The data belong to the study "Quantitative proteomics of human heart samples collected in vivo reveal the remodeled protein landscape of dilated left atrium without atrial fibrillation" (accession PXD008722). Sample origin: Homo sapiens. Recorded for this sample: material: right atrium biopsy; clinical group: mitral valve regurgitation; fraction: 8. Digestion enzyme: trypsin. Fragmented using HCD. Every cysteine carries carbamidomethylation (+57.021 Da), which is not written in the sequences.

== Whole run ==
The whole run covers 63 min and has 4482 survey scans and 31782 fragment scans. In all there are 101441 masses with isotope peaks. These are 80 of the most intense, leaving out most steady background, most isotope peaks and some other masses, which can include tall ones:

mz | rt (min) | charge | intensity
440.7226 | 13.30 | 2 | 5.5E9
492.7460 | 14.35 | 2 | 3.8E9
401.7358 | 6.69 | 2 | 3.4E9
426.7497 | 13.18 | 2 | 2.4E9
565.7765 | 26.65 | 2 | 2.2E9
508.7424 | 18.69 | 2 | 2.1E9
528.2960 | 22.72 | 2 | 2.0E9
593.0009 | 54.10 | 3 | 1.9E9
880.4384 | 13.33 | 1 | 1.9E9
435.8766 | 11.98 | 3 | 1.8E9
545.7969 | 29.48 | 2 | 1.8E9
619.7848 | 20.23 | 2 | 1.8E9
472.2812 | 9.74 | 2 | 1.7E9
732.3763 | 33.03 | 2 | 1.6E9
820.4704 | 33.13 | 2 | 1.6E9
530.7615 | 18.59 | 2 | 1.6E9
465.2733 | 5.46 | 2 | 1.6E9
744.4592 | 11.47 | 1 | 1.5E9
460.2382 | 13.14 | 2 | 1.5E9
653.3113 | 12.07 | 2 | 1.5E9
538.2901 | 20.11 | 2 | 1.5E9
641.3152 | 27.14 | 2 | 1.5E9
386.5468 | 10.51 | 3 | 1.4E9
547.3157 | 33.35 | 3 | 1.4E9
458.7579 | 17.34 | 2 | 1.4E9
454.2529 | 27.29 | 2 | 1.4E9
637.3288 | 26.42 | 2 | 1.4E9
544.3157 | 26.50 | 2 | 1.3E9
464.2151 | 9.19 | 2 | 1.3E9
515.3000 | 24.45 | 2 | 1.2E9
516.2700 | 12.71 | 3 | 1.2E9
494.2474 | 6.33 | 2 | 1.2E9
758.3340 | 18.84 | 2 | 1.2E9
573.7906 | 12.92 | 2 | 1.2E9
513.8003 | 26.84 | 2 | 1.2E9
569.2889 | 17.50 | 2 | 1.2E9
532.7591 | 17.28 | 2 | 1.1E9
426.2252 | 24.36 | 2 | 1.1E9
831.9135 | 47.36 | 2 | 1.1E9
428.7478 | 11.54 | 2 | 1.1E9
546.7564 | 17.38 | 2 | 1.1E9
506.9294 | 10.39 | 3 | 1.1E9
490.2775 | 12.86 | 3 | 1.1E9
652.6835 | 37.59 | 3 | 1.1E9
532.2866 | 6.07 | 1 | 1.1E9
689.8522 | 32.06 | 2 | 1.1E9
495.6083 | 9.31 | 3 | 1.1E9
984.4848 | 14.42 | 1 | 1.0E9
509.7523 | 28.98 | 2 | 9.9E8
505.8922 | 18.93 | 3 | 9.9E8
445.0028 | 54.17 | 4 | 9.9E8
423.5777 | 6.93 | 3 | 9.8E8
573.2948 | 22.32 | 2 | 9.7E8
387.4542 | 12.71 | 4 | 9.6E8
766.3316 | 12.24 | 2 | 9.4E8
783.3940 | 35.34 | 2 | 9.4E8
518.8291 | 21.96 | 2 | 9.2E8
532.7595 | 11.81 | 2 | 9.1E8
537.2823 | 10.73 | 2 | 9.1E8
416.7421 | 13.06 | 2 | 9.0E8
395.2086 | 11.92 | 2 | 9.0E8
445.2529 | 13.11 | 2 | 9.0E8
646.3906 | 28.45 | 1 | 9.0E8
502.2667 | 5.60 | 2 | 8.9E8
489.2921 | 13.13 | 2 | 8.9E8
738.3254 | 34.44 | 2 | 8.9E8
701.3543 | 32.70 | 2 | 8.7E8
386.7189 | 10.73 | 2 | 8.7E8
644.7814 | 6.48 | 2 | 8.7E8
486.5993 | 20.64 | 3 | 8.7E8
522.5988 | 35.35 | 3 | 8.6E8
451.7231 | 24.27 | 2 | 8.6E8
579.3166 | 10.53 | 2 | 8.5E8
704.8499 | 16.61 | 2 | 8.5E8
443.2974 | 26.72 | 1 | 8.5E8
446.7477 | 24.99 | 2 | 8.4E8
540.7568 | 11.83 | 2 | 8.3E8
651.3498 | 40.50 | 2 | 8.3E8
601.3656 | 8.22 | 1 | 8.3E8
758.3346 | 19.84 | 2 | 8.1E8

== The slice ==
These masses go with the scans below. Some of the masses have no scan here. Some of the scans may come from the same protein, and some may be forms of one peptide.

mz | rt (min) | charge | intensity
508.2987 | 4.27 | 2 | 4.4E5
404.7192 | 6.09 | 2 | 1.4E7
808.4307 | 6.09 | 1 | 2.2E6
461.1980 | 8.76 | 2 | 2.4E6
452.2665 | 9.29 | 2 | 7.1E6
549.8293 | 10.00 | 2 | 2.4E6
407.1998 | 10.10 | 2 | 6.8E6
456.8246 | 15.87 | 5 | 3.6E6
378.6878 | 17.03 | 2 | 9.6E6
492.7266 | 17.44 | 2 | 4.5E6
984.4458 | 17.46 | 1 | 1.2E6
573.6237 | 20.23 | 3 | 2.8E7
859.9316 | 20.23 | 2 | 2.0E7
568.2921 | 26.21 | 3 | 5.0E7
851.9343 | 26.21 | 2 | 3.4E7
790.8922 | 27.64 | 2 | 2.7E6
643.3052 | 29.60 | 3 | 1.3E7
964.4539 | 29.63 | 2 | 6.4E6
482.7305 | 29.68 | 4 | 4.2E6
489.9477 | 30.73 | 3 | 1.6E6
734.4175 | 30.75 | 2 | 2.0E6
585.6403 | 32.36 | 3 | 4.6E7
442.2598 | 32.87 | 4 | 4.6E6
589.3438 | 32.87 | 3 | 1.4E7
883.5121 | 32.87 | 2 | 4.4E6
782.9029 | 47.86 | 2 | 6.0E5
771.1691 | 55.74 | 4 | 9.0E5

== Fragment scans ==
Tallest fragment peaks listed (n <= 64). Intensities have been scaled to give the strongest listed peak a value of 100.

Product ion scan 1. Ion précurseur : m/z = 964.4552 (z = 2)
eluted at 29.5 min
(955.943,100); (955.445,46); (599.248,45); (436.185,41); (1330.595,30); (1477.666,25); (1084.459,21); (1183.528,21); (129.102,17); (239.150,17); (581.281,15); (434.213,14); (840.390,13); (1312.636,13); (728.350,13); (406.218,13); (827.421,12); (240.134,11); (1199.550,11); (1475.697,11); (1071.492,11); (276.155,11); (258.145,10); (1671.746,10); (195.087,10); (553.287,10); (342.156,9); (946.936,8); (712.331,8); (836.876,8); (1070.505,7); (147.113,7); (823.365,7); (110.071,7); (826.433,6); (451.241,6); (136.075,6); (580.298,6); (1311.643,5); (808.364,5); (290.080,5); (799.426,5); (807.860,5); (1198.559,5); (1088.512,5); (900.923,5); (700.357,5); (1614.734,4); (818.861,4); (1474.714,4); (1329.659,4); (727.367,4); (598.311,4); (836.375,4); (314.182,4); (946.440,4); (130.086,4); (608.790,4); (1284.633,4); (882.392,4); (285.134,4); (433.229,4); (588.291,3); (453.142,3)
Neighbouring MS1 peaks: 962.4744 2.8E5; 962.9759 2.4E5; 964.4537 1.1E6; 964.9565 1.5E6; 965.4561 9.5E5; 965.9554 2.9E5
Marked peaks: 147.113 = y(1)+, 276.155 = y(2)+, 436.185 = y(3)+, 599.248 = y(4)+, 712.331 = y(5)+, 840.390 = y(6)+, 1084.459 = y(8)+, 1183.528 = y(9)+, 1330.595 = y(10)+, 1477.666 = y(11)+, 1614.734 = y(12)+, 807.860 = y(12)++, 1671.746 = y(13)+, 836.375 = y(13)++, 314.182 = b(3)+, 451.241 = b(4)+, 598.311 = b(5)+, 1088.512 = b(9)+, 608.790 = b(10)++, 1329.659 = b(11)+, 129.102 = y(1)-H2O+, 130.086 = y(1)-NH3+, 258.145 = y(2)-H2O+, 823.365 = y(6)-NH3+, 239.150 = b(2)-H2O+, 240.134 = b(2)-NH3+, 433.229 = b(4)-H2O+, 434.213 = b(4)-NH3+, 580.298 = b(5)-H2O+, 581.281 = b(5)-NH3+, 727.367 = b(6)-H2O+, 728.350 = b(6)-NH3+, 826.433 = b(7)-H2O+, 827.421 = b(7)-NH3+, 1070.505 = b(9)-H2O+, 1071.492 = b(9)-NH3+, 1198.559 = b(10)-H2O+, 1199.550 = b(10)-NH3+, 1311.643 = b(11)-H2O+, 1312.636 = b(11)-NH3+, 1474.714 = b(12)-H2O+, 1475.697 = b(12)-NH3+, 882.392 = b(14)-H2O++, 955.445 = precursor-H2O++, 955.943 = precursor-NH3++, 195.087 = internal-GH, 285.134 = internal-HF, 290.080 = internal-CE, 342.156 = internal-GHF, 453.142 = internal-YCE, 110.071 = Imm-H, 136.075 = Imm-Y, 808.364 = y(12)++ isotope, 836.876 = y(13)++ isotope
Possible peptides:
* QKGHFFVEDQIYCEK [0.99]
From: PDZ and LIM domain protein 1 (PDLIM1, O00151)

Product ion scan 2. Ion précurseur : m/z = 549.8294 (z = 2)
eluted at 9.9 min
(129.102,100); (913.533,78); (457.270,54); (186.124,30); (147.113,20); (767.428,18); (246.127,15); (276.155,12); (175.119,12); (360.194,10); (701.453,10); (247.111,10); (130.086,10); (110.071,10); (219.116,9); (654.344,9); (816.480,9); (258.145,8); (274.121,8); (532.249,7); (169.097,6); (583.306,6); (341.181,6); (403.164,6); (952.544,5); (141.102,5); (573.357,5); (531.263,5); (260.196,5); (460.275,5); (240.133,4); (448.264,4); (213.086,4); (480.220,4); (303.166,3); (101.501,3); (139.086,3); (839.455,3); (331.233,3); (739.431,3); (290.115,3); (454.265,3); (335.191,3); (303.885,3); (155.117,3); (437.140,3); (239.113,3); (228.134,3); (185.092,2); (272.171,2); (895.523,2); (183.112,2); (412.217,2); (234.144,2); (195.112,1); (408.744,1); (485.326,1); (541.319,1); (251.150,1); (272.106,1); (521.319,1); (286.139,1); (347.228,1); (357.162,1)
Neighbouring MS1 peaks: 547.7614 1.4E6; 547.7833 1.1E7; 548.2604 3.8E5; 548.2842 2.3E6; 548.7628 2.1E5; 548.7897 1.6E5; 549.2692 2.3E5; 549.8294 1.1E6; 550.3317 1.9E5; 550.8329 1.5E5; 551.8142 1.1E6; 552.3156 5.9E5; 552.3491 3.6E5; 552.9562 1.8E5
Marked peaks: 147.113 = y(1)+, 260.196 = y(2)+, 331.233 = y(3)+, 460.275 = y(4)+, 573.357 = y(5)+, 701.453 = y(6)+, 816.480 = y(7)+, 408.744 = y(7)++, 913.533 = y(8)+, 457.270 = y(8)++, 521.319 = y(9)++, 186.124 = b(2)+, 839.455 = b(8)+, 952.544 = b(9)+, 129.102 = y(1)-H2O+, 130.086 = y(1)-NH3+, 895.523 = y(8)-H2O+, 448.264 = y(8)-H2O++, 169.097 = b(2)-NH3+, 541.319 = precursor-NH3++, 185.092 = internal-PD-CO, 213.086 = internal-PD, 341.181 = internal-KPD, 454.265 = internal-PDKI, 583.306 = internal-PDKIE, 654.344 = internal-PDKIEA
Possible peptides:
* GKPDKIEALK [0.99]
From: ABC-type organic anion transporter ABCA8 (ABCA8, O94911)

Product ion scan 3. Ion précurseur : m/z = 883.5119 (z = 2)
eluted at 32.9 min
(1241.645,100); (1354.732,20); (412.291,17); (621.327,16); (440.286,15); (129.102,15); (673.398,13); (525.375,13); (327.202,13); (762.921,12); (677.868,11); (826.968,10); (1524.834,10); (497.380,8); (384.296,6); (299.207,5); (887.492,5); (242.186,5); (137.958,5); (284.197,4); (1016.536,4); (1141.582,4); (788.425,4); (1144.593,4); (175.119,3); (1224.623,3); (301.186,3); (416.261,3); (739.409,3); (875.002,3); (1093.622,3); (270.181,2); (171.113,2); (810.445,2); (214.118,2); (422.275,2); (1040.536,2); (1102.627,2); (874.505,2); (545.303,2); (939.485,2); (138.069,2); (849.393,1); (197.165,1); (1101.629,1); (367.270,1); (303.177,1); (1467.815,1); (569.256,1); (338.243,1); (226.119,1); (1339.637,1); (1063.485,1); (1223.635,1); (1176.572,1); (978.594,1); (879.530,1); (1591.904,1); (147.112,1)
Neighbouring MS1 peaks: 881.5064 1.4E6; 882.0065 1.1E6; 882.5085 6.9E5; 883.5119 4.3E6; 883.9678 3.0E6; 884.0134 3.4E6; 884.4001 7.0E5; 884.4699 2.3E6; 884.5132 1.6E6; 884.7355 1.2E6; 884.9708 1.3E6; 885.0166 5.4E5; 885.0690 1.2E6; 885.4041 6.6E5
Marked peaks: 175.119 = y(1)+, 303.177 = y(2)+, 416.261 = y(3)+, 545.303 = y(4)+, 673.398 = y(5)+, 788.425 = y(6)+, 887.492 = y(7)+, 1016.536 = y(8)+, 1144.593 = y(9)+, 1241.645 = y(10)+, 621.327 = y(10)++, 1354.732 = y(11)+, 677.868 = y(11)++, 1467.815 = y(12)+, 1524.834 = y(13)+, 762.921 = y(13)++, 826.968 = y(14)++, 242.186 = b(2)+, 299.207 = b(3)+, 412.291 = b(4)+, 525.375 = b(5)+, 879.530 = b(8)+, 978.594 = b(9)+, 1093.622 = b(10)+, 1591.904 = b(14)+, 1223.635 = y(10)-H2O+, 1224.623 = y(10)-NH3+, 384.296 = a(4)+, 497.380 = a(5)+, 874.505 = precursor-H2O++, 875.002 = precursor-NH3++, 171.113 = internal-GI, 226.119 = internal-PQ, 284.197 = internal-GIL, 569.256 = internal-PQEVD
Possible peptides:
* IKGILPQEVDKEIQR [0.99]
From: ABC-type organic anion transporter ABCA8 (ABCA8, O94911)
Probable co-eluting peptide: GSLGPTLTTEAPAAAQPGK (2+), giving 147.112 = y(1)+, 301.186 = y(3)+, 739.409 = y(8)+, 810.445 = y(9)+, 939.485 = y(10)+, 1040.536 = y(11)+, 1141.582 = y(12)+

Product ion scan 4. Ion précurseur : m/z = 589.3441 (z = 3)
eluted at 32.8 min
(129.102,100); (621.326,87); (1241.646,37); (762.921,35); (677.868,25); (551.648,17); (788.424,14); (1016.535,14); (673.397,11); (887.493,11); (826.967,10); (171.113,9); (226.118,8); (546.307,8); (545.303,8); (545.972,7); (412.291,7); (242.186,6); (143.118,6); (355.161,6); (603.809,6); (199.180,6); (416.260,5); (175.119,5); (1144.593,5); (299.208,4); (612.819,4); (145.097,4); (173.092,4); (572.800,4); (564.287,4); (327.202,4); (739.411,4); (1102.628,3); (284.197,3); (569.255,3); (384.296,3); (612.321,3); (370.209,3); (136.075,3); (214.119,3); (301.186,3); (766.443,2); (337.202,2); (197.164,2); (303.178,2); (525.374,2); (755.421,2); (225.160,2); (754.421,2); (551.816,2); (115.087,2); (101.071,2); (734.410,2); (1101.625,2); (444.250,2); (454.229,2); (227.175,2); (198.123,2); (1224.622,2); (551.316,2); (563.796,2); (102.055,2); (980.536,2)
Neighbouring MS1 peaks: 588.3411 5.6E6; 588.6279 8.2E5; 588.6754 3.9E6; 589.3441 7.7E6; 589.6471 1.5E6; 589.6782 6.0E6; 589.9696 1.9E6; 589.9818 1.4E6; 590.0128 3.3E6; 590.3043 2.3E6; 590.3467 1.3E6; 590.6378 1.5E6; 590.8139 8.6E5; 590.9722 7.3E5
The same neutral mass as scan 3, at another charge and at about the same time. Recurring here: scan 3's y(7)+, y(8)+, y(9)+, y(10)+, y(10)++, y(11)++, y(13)++ and y(14)++.
Marked peaks: 175.119 = y(1)+, 303.178 = y(2)+, 416.260 = y(3)+, 545.303 = y(4)+, 673.397 = y(5)+, 337.202 = y(5)++, 788.424 = y(6)+, 887.493 = y(7)+, 444.250 = y(7)++, 1016.535 = y(8)+, 1144.593 = y(9)+, 572.800 = y(9)++, 1241.646 = y(10)+, 621.326 = y(10)++, 677.868 = y(11)++, 734.410 = y(12)++, 762.921 = y(13)++, 826.967 = y(14)++, 551.648 = y(14)+++, 242.186 = b(2)+, 299.208 = b(3)+, 412.291 = b(4)+, 525.374 = b(5)+, 563.796 = y(9)-H2O++, 564.287 = y(9)-NH3++, 1224.622 = y(10)-NH3+, 612.321 = y(10)-H2O++, 612.819 = y(10)-NH3++, 225.160 = b(2)-NH3+, 384.296 = a(4)+, 143.118 = internal-GI-CO, 171.113 = internal-GI, 198.123 = internal-PQ-CO, 199.180 = internal-IL-CO, 226.118 = internal-PQ, 227.175 = internal-IL, 284.197 = internal-GIL, 355.161 = internal-PQE, 454.229 = internal-PQEV, 569.255 = internal-PQEVD, 101.071 = Imm-Q, 102.055 = Imm-E
Possible peptides:
* IKGILPQEVDKEIQR [0.99]
From: ABC-type organic anion transporter ABCA8 (ABCA8, O94911)

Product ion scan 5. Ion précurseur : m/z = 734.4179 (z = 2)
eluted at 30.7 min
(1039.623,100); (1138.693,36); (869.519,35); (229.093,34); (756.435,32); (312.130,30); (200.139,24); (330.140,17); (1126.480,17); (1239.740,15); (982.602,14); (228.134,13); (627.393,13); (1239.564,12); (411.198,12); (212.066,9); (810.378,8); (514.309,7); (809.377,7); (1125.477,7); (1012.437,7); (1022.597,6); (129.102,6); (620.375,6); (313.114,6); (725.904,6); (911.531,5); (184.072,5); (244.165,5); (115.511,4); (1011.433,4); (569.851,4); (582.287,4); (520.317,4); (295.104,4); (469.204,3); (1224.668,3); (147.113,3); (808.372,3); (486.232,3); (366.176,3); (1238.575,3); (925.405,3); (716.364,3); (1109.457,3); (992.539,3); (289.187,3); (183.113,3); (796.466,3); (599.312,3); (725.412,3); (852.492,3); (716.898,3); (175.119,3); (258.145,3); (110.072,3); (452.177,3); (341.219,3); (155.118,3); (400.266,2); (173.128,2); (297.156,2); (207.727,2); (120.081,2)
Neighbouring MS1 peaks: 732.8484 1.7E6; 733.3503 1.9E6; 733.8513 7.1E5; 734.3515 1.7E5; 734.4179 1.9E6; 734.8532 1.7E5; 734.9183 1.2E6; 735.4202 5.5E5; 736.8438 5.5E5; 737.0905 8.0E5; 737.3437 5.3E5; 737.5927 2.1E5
Marked peaks: 147.113 = y(1)+, 244.165 = y(2)+, 400.266 = y(3)+, 514.309 = y(4)+, 627.393 = y(5)+, 756.435 = y(6)+, 869.519 = y(7)+, 982.602 = y(8)+, 1039.623 = y(9)+, 520.317 = y(9)++, 1138.693 = y(10)+, 569.851 = y(10)++, 1239.740 = y(11)+, 620.375 = y(11)++, 229.093 = b(2)+, 330.140 = b(3)+, 486.232 = b(5)+, 599.312 = b(6)+, 1224.668 = b(11)+, 129.102 = y(1)-H2O+, 852.492 = y(7)-NH3+, 1022.597 = y(9)-NH3+, 212.066 = b(2)-NH3+, 312.130 = b(3)-H2O+, 313.114 = b(3)-NH3+, 411.198 = b(4)-H2O+, 469.204 = b(5)-NH3+, 582.287 = b(6)-NH3+, 725.412 = precursor-H2O++, 725.904 = precursor-NH3++, 200.139 = internal-LN-CO, 228.134 = internal-LN, 258.145 = internal-TVG
Possible peptides:
* NNTVGLIQ(+0.98)LNRPK [0.99]
From: Enoyl-CoA hydratase, mitochondrial (ECHS1, P30084)

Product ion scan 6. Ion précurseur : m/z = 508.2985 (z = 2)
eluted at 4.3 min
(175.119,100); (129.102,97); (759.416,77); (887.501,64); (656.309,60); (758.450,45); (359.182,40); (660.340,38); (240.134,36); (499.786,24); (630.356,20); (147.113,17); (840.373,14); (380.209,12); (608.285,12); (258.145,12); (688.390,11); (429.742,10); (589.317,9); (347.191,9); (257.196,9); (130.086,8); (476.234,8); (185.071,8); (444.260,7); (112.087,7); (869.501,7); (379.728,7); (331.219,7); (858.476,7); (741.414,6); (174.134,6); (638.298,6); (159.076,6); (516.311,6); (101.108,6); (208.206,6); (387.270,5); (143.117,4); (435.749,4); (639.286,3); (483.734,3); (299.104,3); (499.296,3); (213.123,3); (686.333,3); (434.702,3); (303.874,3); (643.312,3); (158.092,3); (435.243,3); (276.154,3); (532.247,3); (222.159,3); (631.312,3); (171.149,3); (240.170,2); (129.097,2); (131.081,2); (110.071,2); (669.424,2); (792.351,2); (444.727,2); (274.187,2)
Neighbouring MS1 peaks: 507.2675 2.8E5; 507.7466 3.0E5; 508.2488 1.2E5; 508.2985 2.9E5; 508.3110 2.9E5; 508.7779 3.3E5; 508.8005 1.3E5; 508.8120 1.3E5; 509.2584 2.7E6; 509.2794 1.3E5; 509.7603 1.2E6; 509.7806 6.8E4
Marked peaks: 175.119 = y(1)+, 274.187 = y(2)+, 387.270 = y(3)+, 516.311 = y(4)+, 630.356 = y(5)+, 758.450 = y(6)+, 379.728 = y(6)++, 887.501 = y(7)+, 258.145 = b(2)+, 158.092 = y(1)-NH3+, 435.243 = y(7)-H2O++, 240.134 = b(2)-H2O+, 101.108 = a(1)+, 499.296 = precursor-H2O++, 499.786 = precursor-NH3++, 112.087 = Imm-R-NH3
Possible peptides:
* KEKNELVR [0.99]
From: DnaJ homolog subfamily C member 21 (DNAJC21, Q5F1R6)
Probable co-eluting peptide: KKAVIEAEK (2+), giving 147.113 = y(1)+, 257.196 = b(2)+, 276.154 = y(2)+, 347.191 = y(3)+, 476.234 = y(4)+, 589.317 = y(5)+, 669.424 = b(6)+, 688.390 = y(6)+

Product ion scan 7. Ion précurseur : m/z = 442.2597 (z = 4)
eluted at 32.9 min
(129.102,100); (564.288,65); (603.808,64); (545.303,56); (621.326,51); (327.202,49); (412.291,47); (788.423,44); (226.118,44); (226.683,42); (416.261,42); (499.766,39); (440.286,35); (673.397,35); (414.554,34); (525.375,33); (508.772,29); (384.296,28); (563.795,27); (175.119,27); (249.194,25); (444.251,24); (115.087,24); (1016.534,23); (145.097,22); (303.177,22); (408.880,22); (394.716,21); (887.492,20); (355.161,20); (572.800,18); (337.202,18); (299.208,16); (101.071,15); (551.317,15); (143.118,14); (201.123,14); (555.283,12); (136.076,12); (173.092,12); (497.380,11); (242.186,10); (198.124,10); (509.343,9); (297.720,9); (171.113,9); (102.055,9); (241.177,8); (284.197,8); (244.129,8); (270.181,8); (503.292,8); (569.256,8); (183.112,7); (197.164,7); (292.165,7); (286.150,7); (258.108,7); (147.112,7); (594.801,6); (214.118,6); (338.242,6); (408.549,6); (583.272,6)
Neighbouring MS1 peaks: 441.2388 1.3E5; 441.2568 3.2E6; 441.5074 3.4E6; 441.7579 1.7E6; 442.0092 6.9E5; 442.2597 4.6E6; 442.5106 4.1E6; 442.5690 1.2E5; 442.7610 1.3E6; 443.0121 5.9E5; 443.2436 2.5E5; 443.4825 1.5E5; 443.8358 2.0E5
Same neutral mass as scan 3, at another charge and at about the same time. The peaks in common include that scan's y(2)+, y(3)+, y(4)+, y(5)+, y(6)+, y(7)+, y(8)+ and y(10)++.
Marked peaks: 175.119 = y(1)+, 303.177 = y(2)+, 416.261 = y(3)+, 545.303 = y(4)+, 673.397 = y(5)+, 337.202 = y(5)++, 788.423 = y(6)+, 394.716 = y(6)++, 887.492 = y(7)+, 444.251 = y(7)++, 1016.534 = y(8)+, 508.772 = y(8)++, 572.800 = y(9)++, 621.326 = y(10)++, 414.554 = y(10)+++, 242.186 = b(2)+, 299.208 = b(3)+, 412.291 = b(4)+, 525.375 = b(5)+, 286.150 = y(2)-NH3+, 499.766 = y(8)-H2O++, 563.795 = y(9)-H2O++, 564.288 = y(9)-NH3++, 384.296 = a(4)+, 497.380 = a(5)+, 143.118 = internal-GI-CO, 171.113 = internal-GI, 198.124 = internal-PQ-CO, 226.118 = internal-PQ, 244.129 = internal-DK, 258.108 = internal-QE, 284.197 = internal-GIL, 355.161 = internal-PQE, 569.256 = internal-PQEVD, 101.071 = Imm-Q, 102.055 = Imm-E
Possible peptides:
* IKGILPQEVDKEIQR [0.99]
From: ABC-type organic anion transporter ABCA8 (ABCA8, O94911)

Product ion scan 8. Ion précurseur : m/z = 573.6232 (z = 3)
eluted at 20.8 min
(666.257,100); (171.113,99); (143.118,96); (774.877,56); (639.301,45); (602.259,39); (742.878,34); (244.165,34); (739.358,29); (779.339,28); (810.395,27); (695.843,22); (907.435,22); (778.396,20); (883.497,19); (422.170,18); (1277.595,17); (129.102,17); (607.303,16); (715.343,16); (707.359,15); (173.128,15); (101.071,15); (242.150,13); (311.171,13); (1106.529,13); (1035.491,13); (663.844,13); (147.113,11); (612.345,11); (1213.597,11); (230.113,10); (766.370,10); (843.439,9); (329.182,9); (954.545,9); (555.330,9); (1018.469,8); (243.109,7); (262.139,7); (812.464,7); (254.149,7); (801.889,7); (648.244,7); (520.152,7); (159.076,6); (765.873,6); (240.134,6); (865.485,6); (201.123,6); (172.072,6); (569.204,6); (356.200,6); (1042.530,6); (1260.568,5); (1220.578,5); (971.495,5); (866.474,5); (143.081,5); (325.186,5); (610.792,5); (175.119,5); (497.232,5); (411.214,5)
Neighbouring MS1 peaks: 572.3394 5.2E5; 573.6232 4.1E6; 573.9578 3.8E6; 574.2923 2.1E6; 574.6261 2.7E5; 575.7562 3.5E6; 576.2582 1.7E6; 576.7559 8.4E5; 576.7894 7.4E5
Marked peaks: 147.113 = y(1)+, 262.139 = y(2)+, 422.170 = y(3)+, 569.204 = y(4)+, 666.257 = y(5)+, 779.339 = y(6)+, 907.435 = y(7)+, 1035.491 = y(8)+, 1106.529 = y(9)+, 1220.578 = y(10)+, 610.792 = y(10)++, 1277.595 = y(11)+, 639.301 = y(11)++, 695.843 = y(12)++, 739.358 = y(13)++, 774.877 = y(14)++, 810.395 = y(15)++, 171.113 = b(2)+, 242.150 = b(3)+, 329.182 = b(4)+, 129.102 = y(1)-H2O+, 602.259 = y(5)-CH4SO+, 648.244 = y(5)-H2O+, 715.343 = y(6)-CH4SO+, 843.439 = y(7)-CH4SO+, 971.495 = y(8)-CH4SO+, 1018.469 = y(8)-NH3+, 1042.530 = y(9)-CH4SO+, 1213.597 = y(11)-CH4SO+, 1260.568 = y(11)-NH3+, 607.303 = y(11)-CH4SO++, 663.844 = y(12)-CH4SO++, 707.359 = y(13)-CH4SO++, 742.878 = y(14)-CH4SO++, 765.873 = y(14)-H2O++, 766.370 = y(14)-NH3++, 778.396 = y(15)-CH4SO++, 801.889 = y(15)-NH3++, 311.171 = b(4)-H2O+, 143.118 = a(2)+, 143.081 = internal-AA, 159.076 = internal-AS, 172.072 = internal-GN, 173.128 = internal-SI-CO, 201.123 = internal-SI, 230.113 = internal-AAS, 243.109 = internal-GNA, 520.152 = internal-PM(+15.99)CD, 101.071 = Imm-Q
Possible peptides:
* VAASIGNAQKLPM(+15.99)CDK [0.99]
From: PDZ and LIM domain protein 1 (PDLIM1, O00151)

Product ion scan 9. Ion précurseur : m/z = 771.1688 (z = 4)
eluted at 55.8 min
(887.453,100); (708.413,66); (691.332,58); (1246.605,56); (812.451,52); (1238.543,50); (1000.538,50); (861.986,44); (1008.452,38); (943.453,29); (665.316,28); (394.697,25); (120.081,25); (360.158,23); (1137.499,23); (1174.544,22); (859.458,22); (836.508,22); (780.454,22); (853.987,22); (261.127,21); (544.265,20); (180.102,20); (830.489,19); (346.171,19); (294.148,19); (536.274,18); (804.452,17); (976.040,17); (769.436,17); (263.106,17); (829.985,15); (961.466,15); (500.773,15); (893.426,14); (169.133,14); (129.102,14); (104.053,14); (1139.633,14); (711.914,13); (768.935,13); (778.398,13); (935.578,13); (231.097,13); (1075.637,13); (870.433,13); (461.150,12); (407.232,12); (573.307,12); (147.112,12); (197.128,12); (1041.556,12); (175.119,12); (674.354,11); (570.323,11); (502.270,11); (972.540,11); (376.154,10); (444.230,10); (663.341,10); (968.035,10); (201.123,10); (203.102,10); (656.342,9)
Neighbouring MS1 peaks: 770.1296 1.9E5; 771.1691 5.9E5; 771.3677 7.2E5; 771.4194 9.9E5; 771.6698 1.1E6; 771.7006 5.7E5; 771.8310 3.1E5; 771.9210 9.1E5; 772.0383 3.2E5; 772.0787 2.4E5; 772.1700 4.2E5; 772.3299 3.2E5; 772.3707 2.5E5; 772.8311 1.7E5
Marked peaks: 175.119 = y(1)+, 708.413 = y(6)+, 836.508 = y(7)+, 935.578 = y(8)+, 1139.633 = y(10)+, 570.323 = y(10)++, 711.914 = y(13)++, 768.935 = y(14)++, 812.451 = y(15)++, 861.986 = y(16)++, 976.040 = y(18)++, 1041.556 = y(19)++, 544.265 = b(4)+, 691.332 = b(5)+, 346.171 = b(5)++, 394.697 = b(6)++, 887.453 = b(7)+, 444.230 = b(7)++, 1000.538 = b(8)+, 500.773 = b(8)++, 1246.605 = b(10)+, 1075.637 = y(10)-CH4SO+, 780.454 = y(15)-CH4SO++, 829.985 = y(16)-CH4SO++, 870.433 = b(7)-NH3+, 663.341 = a(5)+, 859.458 = a(7)+, 972.540 = a(8)+, 169.133 = internal-PV-CO, 197.128 = internal-PV, 360.158 = internal-LMD, 104.053 = Imm-M, 120.081 = Imm-F, 769.436 = y(14)++ isotope, 830.489 = y(16)-CH4SO++ isotope
Possible peptides:
* RLNCFPVLMDIVSNGLLGM(+15.99)VKPSVHIR [0.99]
From: ABC-type organic anion transporter ABCA8 (ABCA8, O94911)

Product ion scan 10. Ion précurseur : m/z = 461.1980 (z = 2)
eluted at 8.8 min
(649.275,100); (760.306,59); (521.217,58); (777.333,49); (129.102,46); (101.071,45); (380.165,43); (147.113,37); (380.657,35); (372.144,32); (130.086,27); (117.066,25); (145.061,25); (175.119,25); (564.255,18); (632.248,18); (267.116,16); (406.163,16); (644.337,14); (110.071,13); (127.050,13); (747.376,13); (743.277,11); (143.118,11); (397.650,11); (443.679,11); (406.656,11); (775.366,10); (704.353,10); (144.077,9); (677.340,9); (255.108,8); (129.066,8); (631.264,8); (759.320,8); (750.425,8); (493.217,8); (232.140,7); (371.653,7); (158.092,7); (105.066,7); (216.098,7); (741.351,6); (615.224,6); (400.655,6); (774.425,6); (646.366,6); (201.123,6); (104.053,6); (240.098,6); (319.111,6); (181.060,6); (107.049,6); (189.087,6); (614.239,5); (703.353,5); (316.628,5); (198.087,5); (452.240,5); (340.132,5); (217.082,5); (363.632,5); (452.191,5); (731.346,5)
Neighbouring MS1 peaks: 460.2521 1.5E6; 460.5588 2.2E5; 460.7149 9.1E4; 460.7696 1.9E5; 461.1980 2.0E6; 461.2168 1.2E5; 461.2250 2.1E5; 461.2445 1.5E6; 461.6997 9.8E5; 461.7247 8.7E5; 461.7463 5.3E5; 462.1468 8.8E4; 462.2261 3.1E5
Marked peaks: 175.119 = y(1)+, 649.275 = y(5)+, 129.066 = b(2)+, 216.098 = b(3)+, 632.248 = b(7)+, 158.092 = y(1)-NH3+, 631.264 = y(5)-H2O+, 316.628 = y(5)-NH3++, 198.087 = b(3)-H2O+, 255.108 = b(4)-H2O+, 614.239 = b(7)-H2O+, 615.224 = b(7)-NH3+, 101.071 = a(2)+, 452.191 = precursor-H2O++
Possible peptides:
* AGSGACQDR [0.45]
From: Apolipoprotein B receptor (APOBR, Q0VD83), if the peptide is right

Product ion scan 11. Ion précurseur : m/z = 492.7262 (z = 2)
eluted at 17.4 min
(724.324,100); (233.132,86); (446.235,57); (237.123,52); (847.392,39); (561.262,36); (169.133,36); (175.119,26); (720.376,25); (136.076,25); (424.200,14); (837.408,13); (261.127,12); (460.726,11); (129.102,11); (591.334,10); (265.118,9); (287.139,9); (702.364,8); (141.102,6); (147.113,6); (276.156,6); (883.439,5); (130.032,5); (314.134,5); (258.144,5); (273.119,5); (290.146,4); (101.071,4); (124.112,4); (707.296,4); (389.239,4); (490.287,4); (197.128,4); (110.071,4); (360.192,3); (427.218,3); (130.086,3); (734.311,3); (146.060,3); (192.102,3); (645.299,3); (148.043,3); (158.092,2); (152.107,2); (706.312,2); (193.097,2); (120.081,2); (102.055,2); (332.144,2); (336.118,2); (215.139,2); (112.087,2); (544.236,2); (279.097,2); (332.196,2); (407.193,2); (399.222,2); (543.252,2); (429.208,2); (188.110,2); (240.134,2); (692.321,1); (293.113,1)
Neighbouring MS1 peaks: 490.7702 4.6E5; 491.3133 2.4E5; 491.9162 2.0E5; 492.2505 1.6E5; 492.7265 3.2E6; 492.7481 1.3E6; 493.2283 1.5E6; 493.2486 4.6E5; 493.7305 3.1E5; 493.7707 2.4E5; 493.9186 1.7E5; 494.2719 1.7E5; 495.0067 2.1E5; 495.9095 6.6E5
Marked peaks: 175.119 = y(1)+, 290.146 = y(2)+, 446.235 = y(4)+, 561.262 = y(5)+, 724.324 = y(6)+, 837.408 = y(7)+, 261.127 = b(2)+, 158.092 = y(1)-NH3+, 273.119 = y(2)-NH3+, 429.208 = y(4)-NH3+, 543.252 = y(5)-H2O+, 544.236 = y(5)-NH3+, 706.312 = y(6)-H2O+, 707.296 = y(6)-NH3+, 197.128 = b(2)-CH4SO+, 360.192 = b(3)-CH4SO+, 233.132 = a(2)+, 460.726 = precursor-CH4SO++, 279.097 = internal-YD, 336.118 = internal-YDG, 112.087 = Imm-R-NH3, 136.076 = Imm-Y
Possible peptides:
* M(+15.99)IYDGVDR [0.99]
From: Bone morphogenetic protein 10 (BMP10, O95393)

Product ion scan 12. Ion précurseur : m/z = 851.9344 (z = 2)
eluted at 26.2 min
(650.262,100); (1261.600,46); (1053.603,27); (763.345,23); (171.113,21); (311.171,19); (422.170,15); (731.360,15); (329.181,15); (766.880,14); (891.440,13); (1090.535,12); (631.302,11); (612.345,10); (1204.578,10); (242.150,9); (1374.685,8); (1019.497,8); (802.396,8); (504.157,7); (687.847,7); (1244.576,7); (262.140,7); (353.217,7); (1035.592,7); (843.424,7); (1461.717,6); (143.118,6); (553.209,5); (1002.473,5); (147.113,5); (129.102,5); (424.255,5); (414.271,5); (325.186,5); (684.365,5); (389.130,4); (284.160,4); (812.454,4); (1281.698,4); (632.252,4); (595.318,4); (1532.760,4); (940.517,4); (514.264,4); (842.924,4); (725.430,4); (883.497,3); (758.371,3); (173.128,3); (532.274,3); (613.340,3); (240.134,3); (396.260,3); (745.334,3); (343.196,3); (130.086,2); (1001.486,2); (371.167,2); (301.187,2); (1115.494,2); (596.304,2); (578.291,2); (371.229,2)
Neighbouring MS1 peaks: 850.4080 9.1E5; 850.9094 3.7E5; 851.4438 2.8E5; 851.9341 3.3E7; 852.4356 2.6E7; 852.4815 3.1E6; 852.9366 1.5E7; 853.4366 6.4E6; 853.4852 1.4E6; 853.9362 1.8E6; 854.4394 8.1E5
Relative to scan 8, this peptide measures about 15.99 Da lighter. The peaks in common include that scan's b(2)+, b(3)+, b(4)+, y(1)+, y(2)+ and y(3)+. Shifted by that mass: that scan's y(4)+ to 553.209, y(5)+ to 650.262, y(6)+ to 763.345, y(7)+ to 891.440, y(8)+ to 1019.497.
Marked peaks: 147.113 = y(1)+, 262.140 = y(2)+, 422.170 = y(3)+, 553.209 = y(4)+, 650.262 = y(5)+, 763.345 = y(6)+, 891.440 = y(7)+, 1019.497 = y(8)+, 1090.535 = y(9)+, 1204.578 = y(10)+, 1261.600 = y(11)+, 631.302 = y(11)++, 1374.685 = y(12)+, 687.847 = y(12)++, 1461.717 = y(13)+, 731.360 = y(13)++, 1532.760 = y(14)+, 766.880 = y(14)++, 802.396 = y(15)++, 171.113 = b(2)+, 242.150 = b(3)+, 329.181 = b(4)+, 684.365 = b(8)+, 940.517 = b(10)+, 1053.603 = b(11)+, 1281.698 = b(13)+, 129.102 = y(1)-H2O+, 130.086 = y(1)-NH3+, 632.252 = y(5)-H2O+, 745.334 = y(6)-H2O+, 1001.486 = y(8)-H2O+, 1002.473 = y(8)-NH3+, 1244.576 = y(11)-NH3+, 758.371 = y(14)-NH3++, 311.171 = b(4)-H2O+, 424.255 = b(5)-H2O+, 595.318 = b(7)-H2O+, 596.304 = b(7)-NH3+, 1035.592 = b(11)-H2O+, 143.118 = a(2)+, 301.187 = a(4)+, 842.924 = precursor-H2O++, 843.424 = precursor-NH3++, 343.196 = internal-AASI, 371.167 = internal-GNAQ, 389.130 = internal-PMC, 504.157 = internal-PMCD
Possible peptides:
* VAASIGNAQKLPMCDK [0.99]
From: PDZ and LIM domain protein 1 (PDLIM1, O00151)

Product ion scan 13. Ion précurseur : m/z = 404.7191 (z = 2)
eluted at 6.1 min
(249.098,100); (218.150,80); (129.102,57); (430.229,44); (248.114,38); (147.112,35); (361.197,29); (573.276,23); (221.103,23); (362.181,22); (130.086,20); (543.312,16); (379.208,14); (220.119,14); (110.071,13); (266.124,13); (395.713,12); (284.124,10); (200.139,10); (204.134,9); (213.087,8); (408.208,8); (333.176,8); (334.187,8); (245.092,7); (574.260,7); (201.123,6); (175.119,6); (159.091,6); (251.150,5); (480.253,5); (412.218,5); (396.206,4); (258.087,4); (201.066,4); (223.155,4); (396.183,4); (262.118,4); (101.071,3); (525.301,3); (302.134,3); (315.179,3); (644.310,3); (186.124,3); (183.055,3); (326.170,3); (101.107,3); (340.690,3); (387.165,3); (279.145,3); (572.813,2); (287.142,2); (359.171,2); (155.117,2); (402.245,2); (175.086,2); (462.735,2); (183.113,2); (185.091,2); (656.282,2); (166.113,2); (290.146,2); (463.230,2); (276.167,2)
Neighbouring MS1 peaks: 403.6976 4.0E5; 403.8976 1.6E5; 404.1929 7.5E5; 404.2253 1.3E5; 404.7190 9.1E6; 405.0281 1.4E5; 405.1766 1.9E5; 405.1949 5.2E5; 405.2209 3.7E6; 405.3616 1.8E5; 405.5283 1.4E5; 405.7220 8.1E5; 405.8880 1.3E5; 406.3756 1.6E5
Marked peaks: 147.112 = y(1)+, 218.150 = y(2)+, 333.176 = y(3)+, 430.229 = y(4)+, 543.312 = y(5)+, 340.690 = y(6)++, 266.124 = b(2)+, 379.208 = b(3)+, 129.102 = y(1)-H2O+, 130.086 = y(1)-NH3+, 200.139 = y(2)-H2O+, 201.123 = y(2)-NH3+, 412.218 = y(4)-H2O+, 525.301 = y(5)-H2O+, 248.114 = b(2)-H2O+, 249.098 = b(2)-NH3+, 361.197 = b(3)-H2O+, 362.181 = b(3)-NH3+, 573.276 = b(5)-H2O+, 574.260 = b(5)-NH3+, 287.142 = b(5)-H2O++, 644.310 = b(6)-H2O+, 101.071 = a(1)+, 395.713 = precursor-H2O++, 396.206 = precursor-NH3++, 185.091 = internal-PD-CO, 213.087 = internal-PD, 223.155 = internal-HI-CO, 251.150 = internal-HI, 284.124 = internal-PDA, 326.170 = internal-IPD, 463.230 = internal-HIPD, 101.107 = Imm-K, 110.071 = Imm-H
Possible peptides:
* QHIPDAK [0.99]
From: ABC-type organic anion transporter ABCA8 (ABCA8, O94911) (or a close relative)

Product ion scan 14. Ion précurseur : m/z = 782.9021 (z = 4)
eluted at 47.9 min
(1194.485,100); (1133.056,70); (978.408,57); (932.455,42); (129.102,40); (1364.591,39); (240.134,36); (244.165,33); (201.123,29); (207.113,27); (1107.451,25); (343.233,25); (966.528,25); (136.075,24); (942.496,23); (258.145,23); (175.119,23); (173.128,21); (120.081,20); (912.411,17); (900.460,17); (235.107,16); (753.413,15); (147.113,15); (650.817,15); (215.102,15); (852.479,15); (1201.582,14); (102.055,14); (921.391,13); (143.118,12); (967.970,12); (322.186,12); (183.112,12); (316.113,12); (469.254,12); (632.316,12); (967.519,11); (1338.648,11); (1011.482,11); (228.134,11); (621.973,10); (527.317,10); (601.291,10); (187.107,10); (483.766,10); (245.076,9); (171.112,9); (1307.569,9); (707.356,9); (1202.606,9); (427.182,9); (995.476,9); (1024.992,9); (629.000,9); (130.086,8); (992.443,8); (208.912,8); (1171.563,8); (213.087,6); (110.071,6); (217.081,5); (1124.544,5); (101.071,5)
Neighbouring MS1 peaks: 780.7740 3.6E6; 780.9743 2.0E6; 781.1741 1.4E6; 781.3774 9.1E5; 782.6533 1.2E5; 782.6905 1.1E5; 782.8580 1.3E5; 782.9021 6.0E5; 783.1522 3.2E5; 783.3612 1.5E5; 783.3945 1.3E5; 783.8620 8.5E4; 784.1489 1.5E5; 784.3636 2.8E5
Marked peaks: nothing assigned
Possible peptides: none found

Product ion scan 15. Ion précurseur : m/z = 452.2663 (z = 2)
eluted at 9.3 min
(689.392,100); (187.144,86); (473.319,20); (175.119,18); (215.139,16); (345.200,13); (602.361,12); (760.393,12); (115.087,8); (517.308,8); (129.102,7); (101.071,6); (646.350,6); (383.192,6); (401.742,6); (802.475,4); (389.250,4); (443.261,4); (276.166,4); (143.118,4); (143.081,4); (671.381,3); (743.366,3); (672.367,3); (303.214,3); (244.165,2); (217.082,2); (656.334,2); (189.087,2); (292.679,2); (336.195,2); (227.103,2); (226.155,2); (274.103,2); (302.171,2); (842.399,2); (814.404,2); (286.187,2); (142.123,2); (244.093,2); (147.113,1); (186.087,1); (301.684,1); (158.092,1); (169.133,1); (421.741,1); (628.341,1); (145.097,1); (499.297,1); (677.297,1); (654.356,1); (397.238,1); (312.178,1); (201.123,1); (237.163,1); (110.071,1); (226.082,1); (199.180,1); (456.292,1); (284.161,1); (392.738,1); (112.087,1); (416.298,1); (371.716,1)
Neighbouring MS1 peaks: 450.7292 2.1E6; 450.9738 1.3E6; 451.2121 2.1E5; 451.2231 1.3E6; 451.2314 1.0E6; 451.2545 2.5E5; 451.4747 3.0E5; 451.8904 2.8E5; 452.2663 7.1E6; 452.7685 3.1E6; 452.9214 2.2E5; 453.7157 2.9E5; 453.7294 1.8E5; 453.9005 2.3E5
Marked peaks: 175.119 = y(1)+, 303.214 = y(2)+, 416.298 = y(3)+, 473.319 = y(4)+, 237.163 = y(4)++, 602.361 = y(5)+, 301.684 = y(5)++, 689.392 = y(6)+, 345.200 = y(6)++, 802.475 = y(7)+, 401.742 = y(7)++, 215.139 = b(2)+, 302.171 = b(3)+, 158.092 = y(1)-NH3+, 286.187 = y(2)-NH3+, 456.292 = y(4)-NH3+, 292.679 = y(5)-H2O++, 671.381 = y(6)-H2O+, 672.367 = y(6)-NH3+, 336.195 = y(6)-H2O++, 392.738 = y(7)-H2O++, 284.161 = b(3)-H2O+, 187.144 = a(2)+, 443.261 = precursor-H2O++, 189.087 = internal-SE-CO, 201.123 = internal-LS, 217.082 = internal-SE, 274.103 = internal-SEG, 112.087 = Imm-R-NH3
Possible peptides:
* TLSEGIKR [0.99]
From: ABC-type organic anion transporter ABCA8 (ABCA8, O94911) (or a close relative)

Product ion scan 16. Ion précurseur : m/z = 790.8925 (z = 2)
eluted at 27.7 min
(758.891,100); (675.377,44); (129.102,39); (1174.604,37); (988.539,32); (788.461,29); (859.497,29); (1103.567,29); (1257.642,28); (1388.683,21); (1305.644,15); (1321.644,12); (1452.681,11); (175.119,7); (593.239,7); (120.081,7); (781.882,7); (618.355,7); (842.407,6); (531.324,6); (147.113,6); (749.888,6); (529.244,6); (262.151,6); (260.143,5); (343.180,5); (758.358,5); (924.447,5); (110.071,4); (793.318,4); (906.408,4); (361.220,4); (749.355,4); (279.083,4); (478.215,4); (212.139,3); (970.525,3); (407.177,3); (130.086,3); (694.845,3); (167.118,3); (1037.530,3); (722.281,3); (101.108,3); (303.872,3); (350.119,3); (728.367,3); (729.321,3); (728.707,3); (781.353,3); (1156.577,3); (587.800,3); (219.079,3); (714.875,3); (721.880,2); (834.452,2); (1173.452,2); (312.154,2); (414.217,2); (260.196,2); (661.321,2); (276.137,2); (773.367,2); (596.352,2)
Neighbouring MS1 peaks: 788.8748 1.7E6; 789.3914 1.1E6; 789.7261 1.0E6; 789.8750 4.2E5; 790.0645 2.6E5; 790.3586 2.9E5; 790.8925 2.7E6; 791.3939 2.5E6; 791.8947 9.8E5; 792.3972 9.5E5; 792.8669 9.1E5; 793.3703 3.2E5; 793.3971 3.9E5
Marked peaks: 175.119 = y(1)+, 262.151 = y(2)+, 361.220 = y(3)+, 531.324 = y(5)+, 618.355 = y(6)+, 675.377 = y(7)+, 788.461 = y(8)+, 859.497 = y(9)+, 988.539 = y(10)+, 1103.567 = y(11)+, 1174.604 = y(12)+, 587.800 = y(12)++, 1321.644 = y(13)+, 661.321 = y(13)++, 1452.681 = y(14)+, 260.143 = b(2)+, 407.177 = b(3)+, 478.215 = b(4)+, 593.239 = b(5)+, 722.281 = b(6)+, 793.318 = b(7)+, 906.408 = b(8)+, 970.525 = y(10)-H2O+, 1257.642 = y(13)-CH4SO+, 1388.683 = y(14)-CH4SO+, 343.180 = b(3)-CH4SO+, 414.217 = b(4)-CH4SO+, 529.244 = b(5)-CH4SO+, 729.321 = b(7)-CH4SO+, 842.407 = b(8)-CH4SO+, 101.108 = a(1)+, 758.891 = precursor-CH4SO++, 781.882 = precursor-H2O++, 219.079 = internal-M(+15.99)A, 279.083 = internal-MM(+15.99), 350.119 = internal-MM(+15.99)A
Possible peptides:
* KMM(+15.99)ADEALGSGLVSR [0.75]
* KM(+15.99)MADEALGSGLVSR [0.25]
Localization is not certain.
From: Delta(3,5)-Delta(2,4)-dienoyl-CoA isomerase, mitochondrial (ECH1, Q13011)

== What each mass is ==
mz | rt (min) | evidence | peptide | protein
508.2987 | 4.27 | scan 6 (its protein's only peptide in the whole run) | KEKNELVR | DNAJC21 (rests on one peptide)
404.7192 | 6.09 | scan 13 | QHIPDAK | ABCA8 (or a close relative)
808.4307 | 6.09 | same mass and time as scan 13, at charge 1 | QHIPDAK | ABCA8 (or a close relative)
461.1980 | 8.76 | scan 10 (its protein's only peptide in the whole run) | AGSGACQDR (only a guess) | APOBR, if the peptide is right (rests on one peptide)
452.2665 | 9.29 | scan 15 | TLSEGIKR | ABCA8 (or a close relative)
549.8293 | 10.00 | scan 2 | GKPDKIEALK | ABCA8
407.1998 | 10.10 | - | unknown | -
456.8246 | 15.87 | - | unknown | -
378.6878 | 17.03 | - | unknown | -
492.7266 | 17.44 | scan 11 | M(+15.99)IYDGVDR | BMP10
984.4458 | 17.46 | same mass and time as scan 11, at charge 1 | M(+15.99)IYDGVDR | BMP10
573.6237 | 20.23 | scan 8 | VAASIGNAQKLPM(+15.99)CDK | PDLIM1
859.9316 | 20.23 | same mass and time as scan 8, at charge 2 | VAASIGNAQKLPM(+15.99)CDK | PDLIM1
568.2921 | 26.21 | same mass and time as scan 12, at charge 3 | VAASIGNAQKLPMCDK | PDLIM1
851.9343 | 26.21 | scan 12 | VAASIGNAQKLPMCDK | PDLIM1
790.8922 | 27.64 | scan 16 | KMM(+15.99)ADEALGSGLVSR (site uncertain) | ECH1
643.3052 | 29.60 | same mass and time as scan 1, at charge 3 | QKGHFFVEDQIYCEK | PDLIM1
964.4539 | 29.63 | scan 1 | QKGHFFVEDQIYCEK | PDLIM1
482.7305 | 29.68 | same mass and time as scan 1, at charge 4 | QKGHFFVEDQIYCEK | PDLIM1
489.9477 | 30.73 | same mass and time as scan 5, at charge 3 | NNTVGLIQ(+0.98)LNRPK | ECHS1
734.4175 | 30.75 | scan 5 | NNTVGLIQ(+0.98)LNRPK | ECHS1
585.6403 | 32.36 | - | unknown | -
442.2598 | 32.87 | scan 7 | IKGILPQEVDKEIQR | ABCA8
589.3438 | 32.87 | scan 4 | IKGILPQEVDKEIQR | ABCA8
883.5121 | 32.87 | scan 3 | IKGILPQEVDKEIQR | ABCA8
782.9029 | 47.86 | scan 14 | unknown | -
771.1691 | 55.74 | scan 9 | RLNCFPVLMDIVSNGLLGM(+15.99)VKPSVHIR | ABCA8

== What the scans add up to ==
- Scans 1, 8 and 12: 2 peptides of PDZ and LIM domain protein 1 (PDLIM1, O00151). These scans cover residues 247-262 and 295-309 of its 329 residues.
- Scans 2, 3, 4, 7, 9, 13 and 15: 5 peptides of ABC-type organic anion transporter ABCA8 (ABCA8, O94911). These scans cover residues 491-500, 585-599, 731-737, 978-1004 and 1417-1424 of its 1621 residues. 2 of the peptides could also come from a close relative.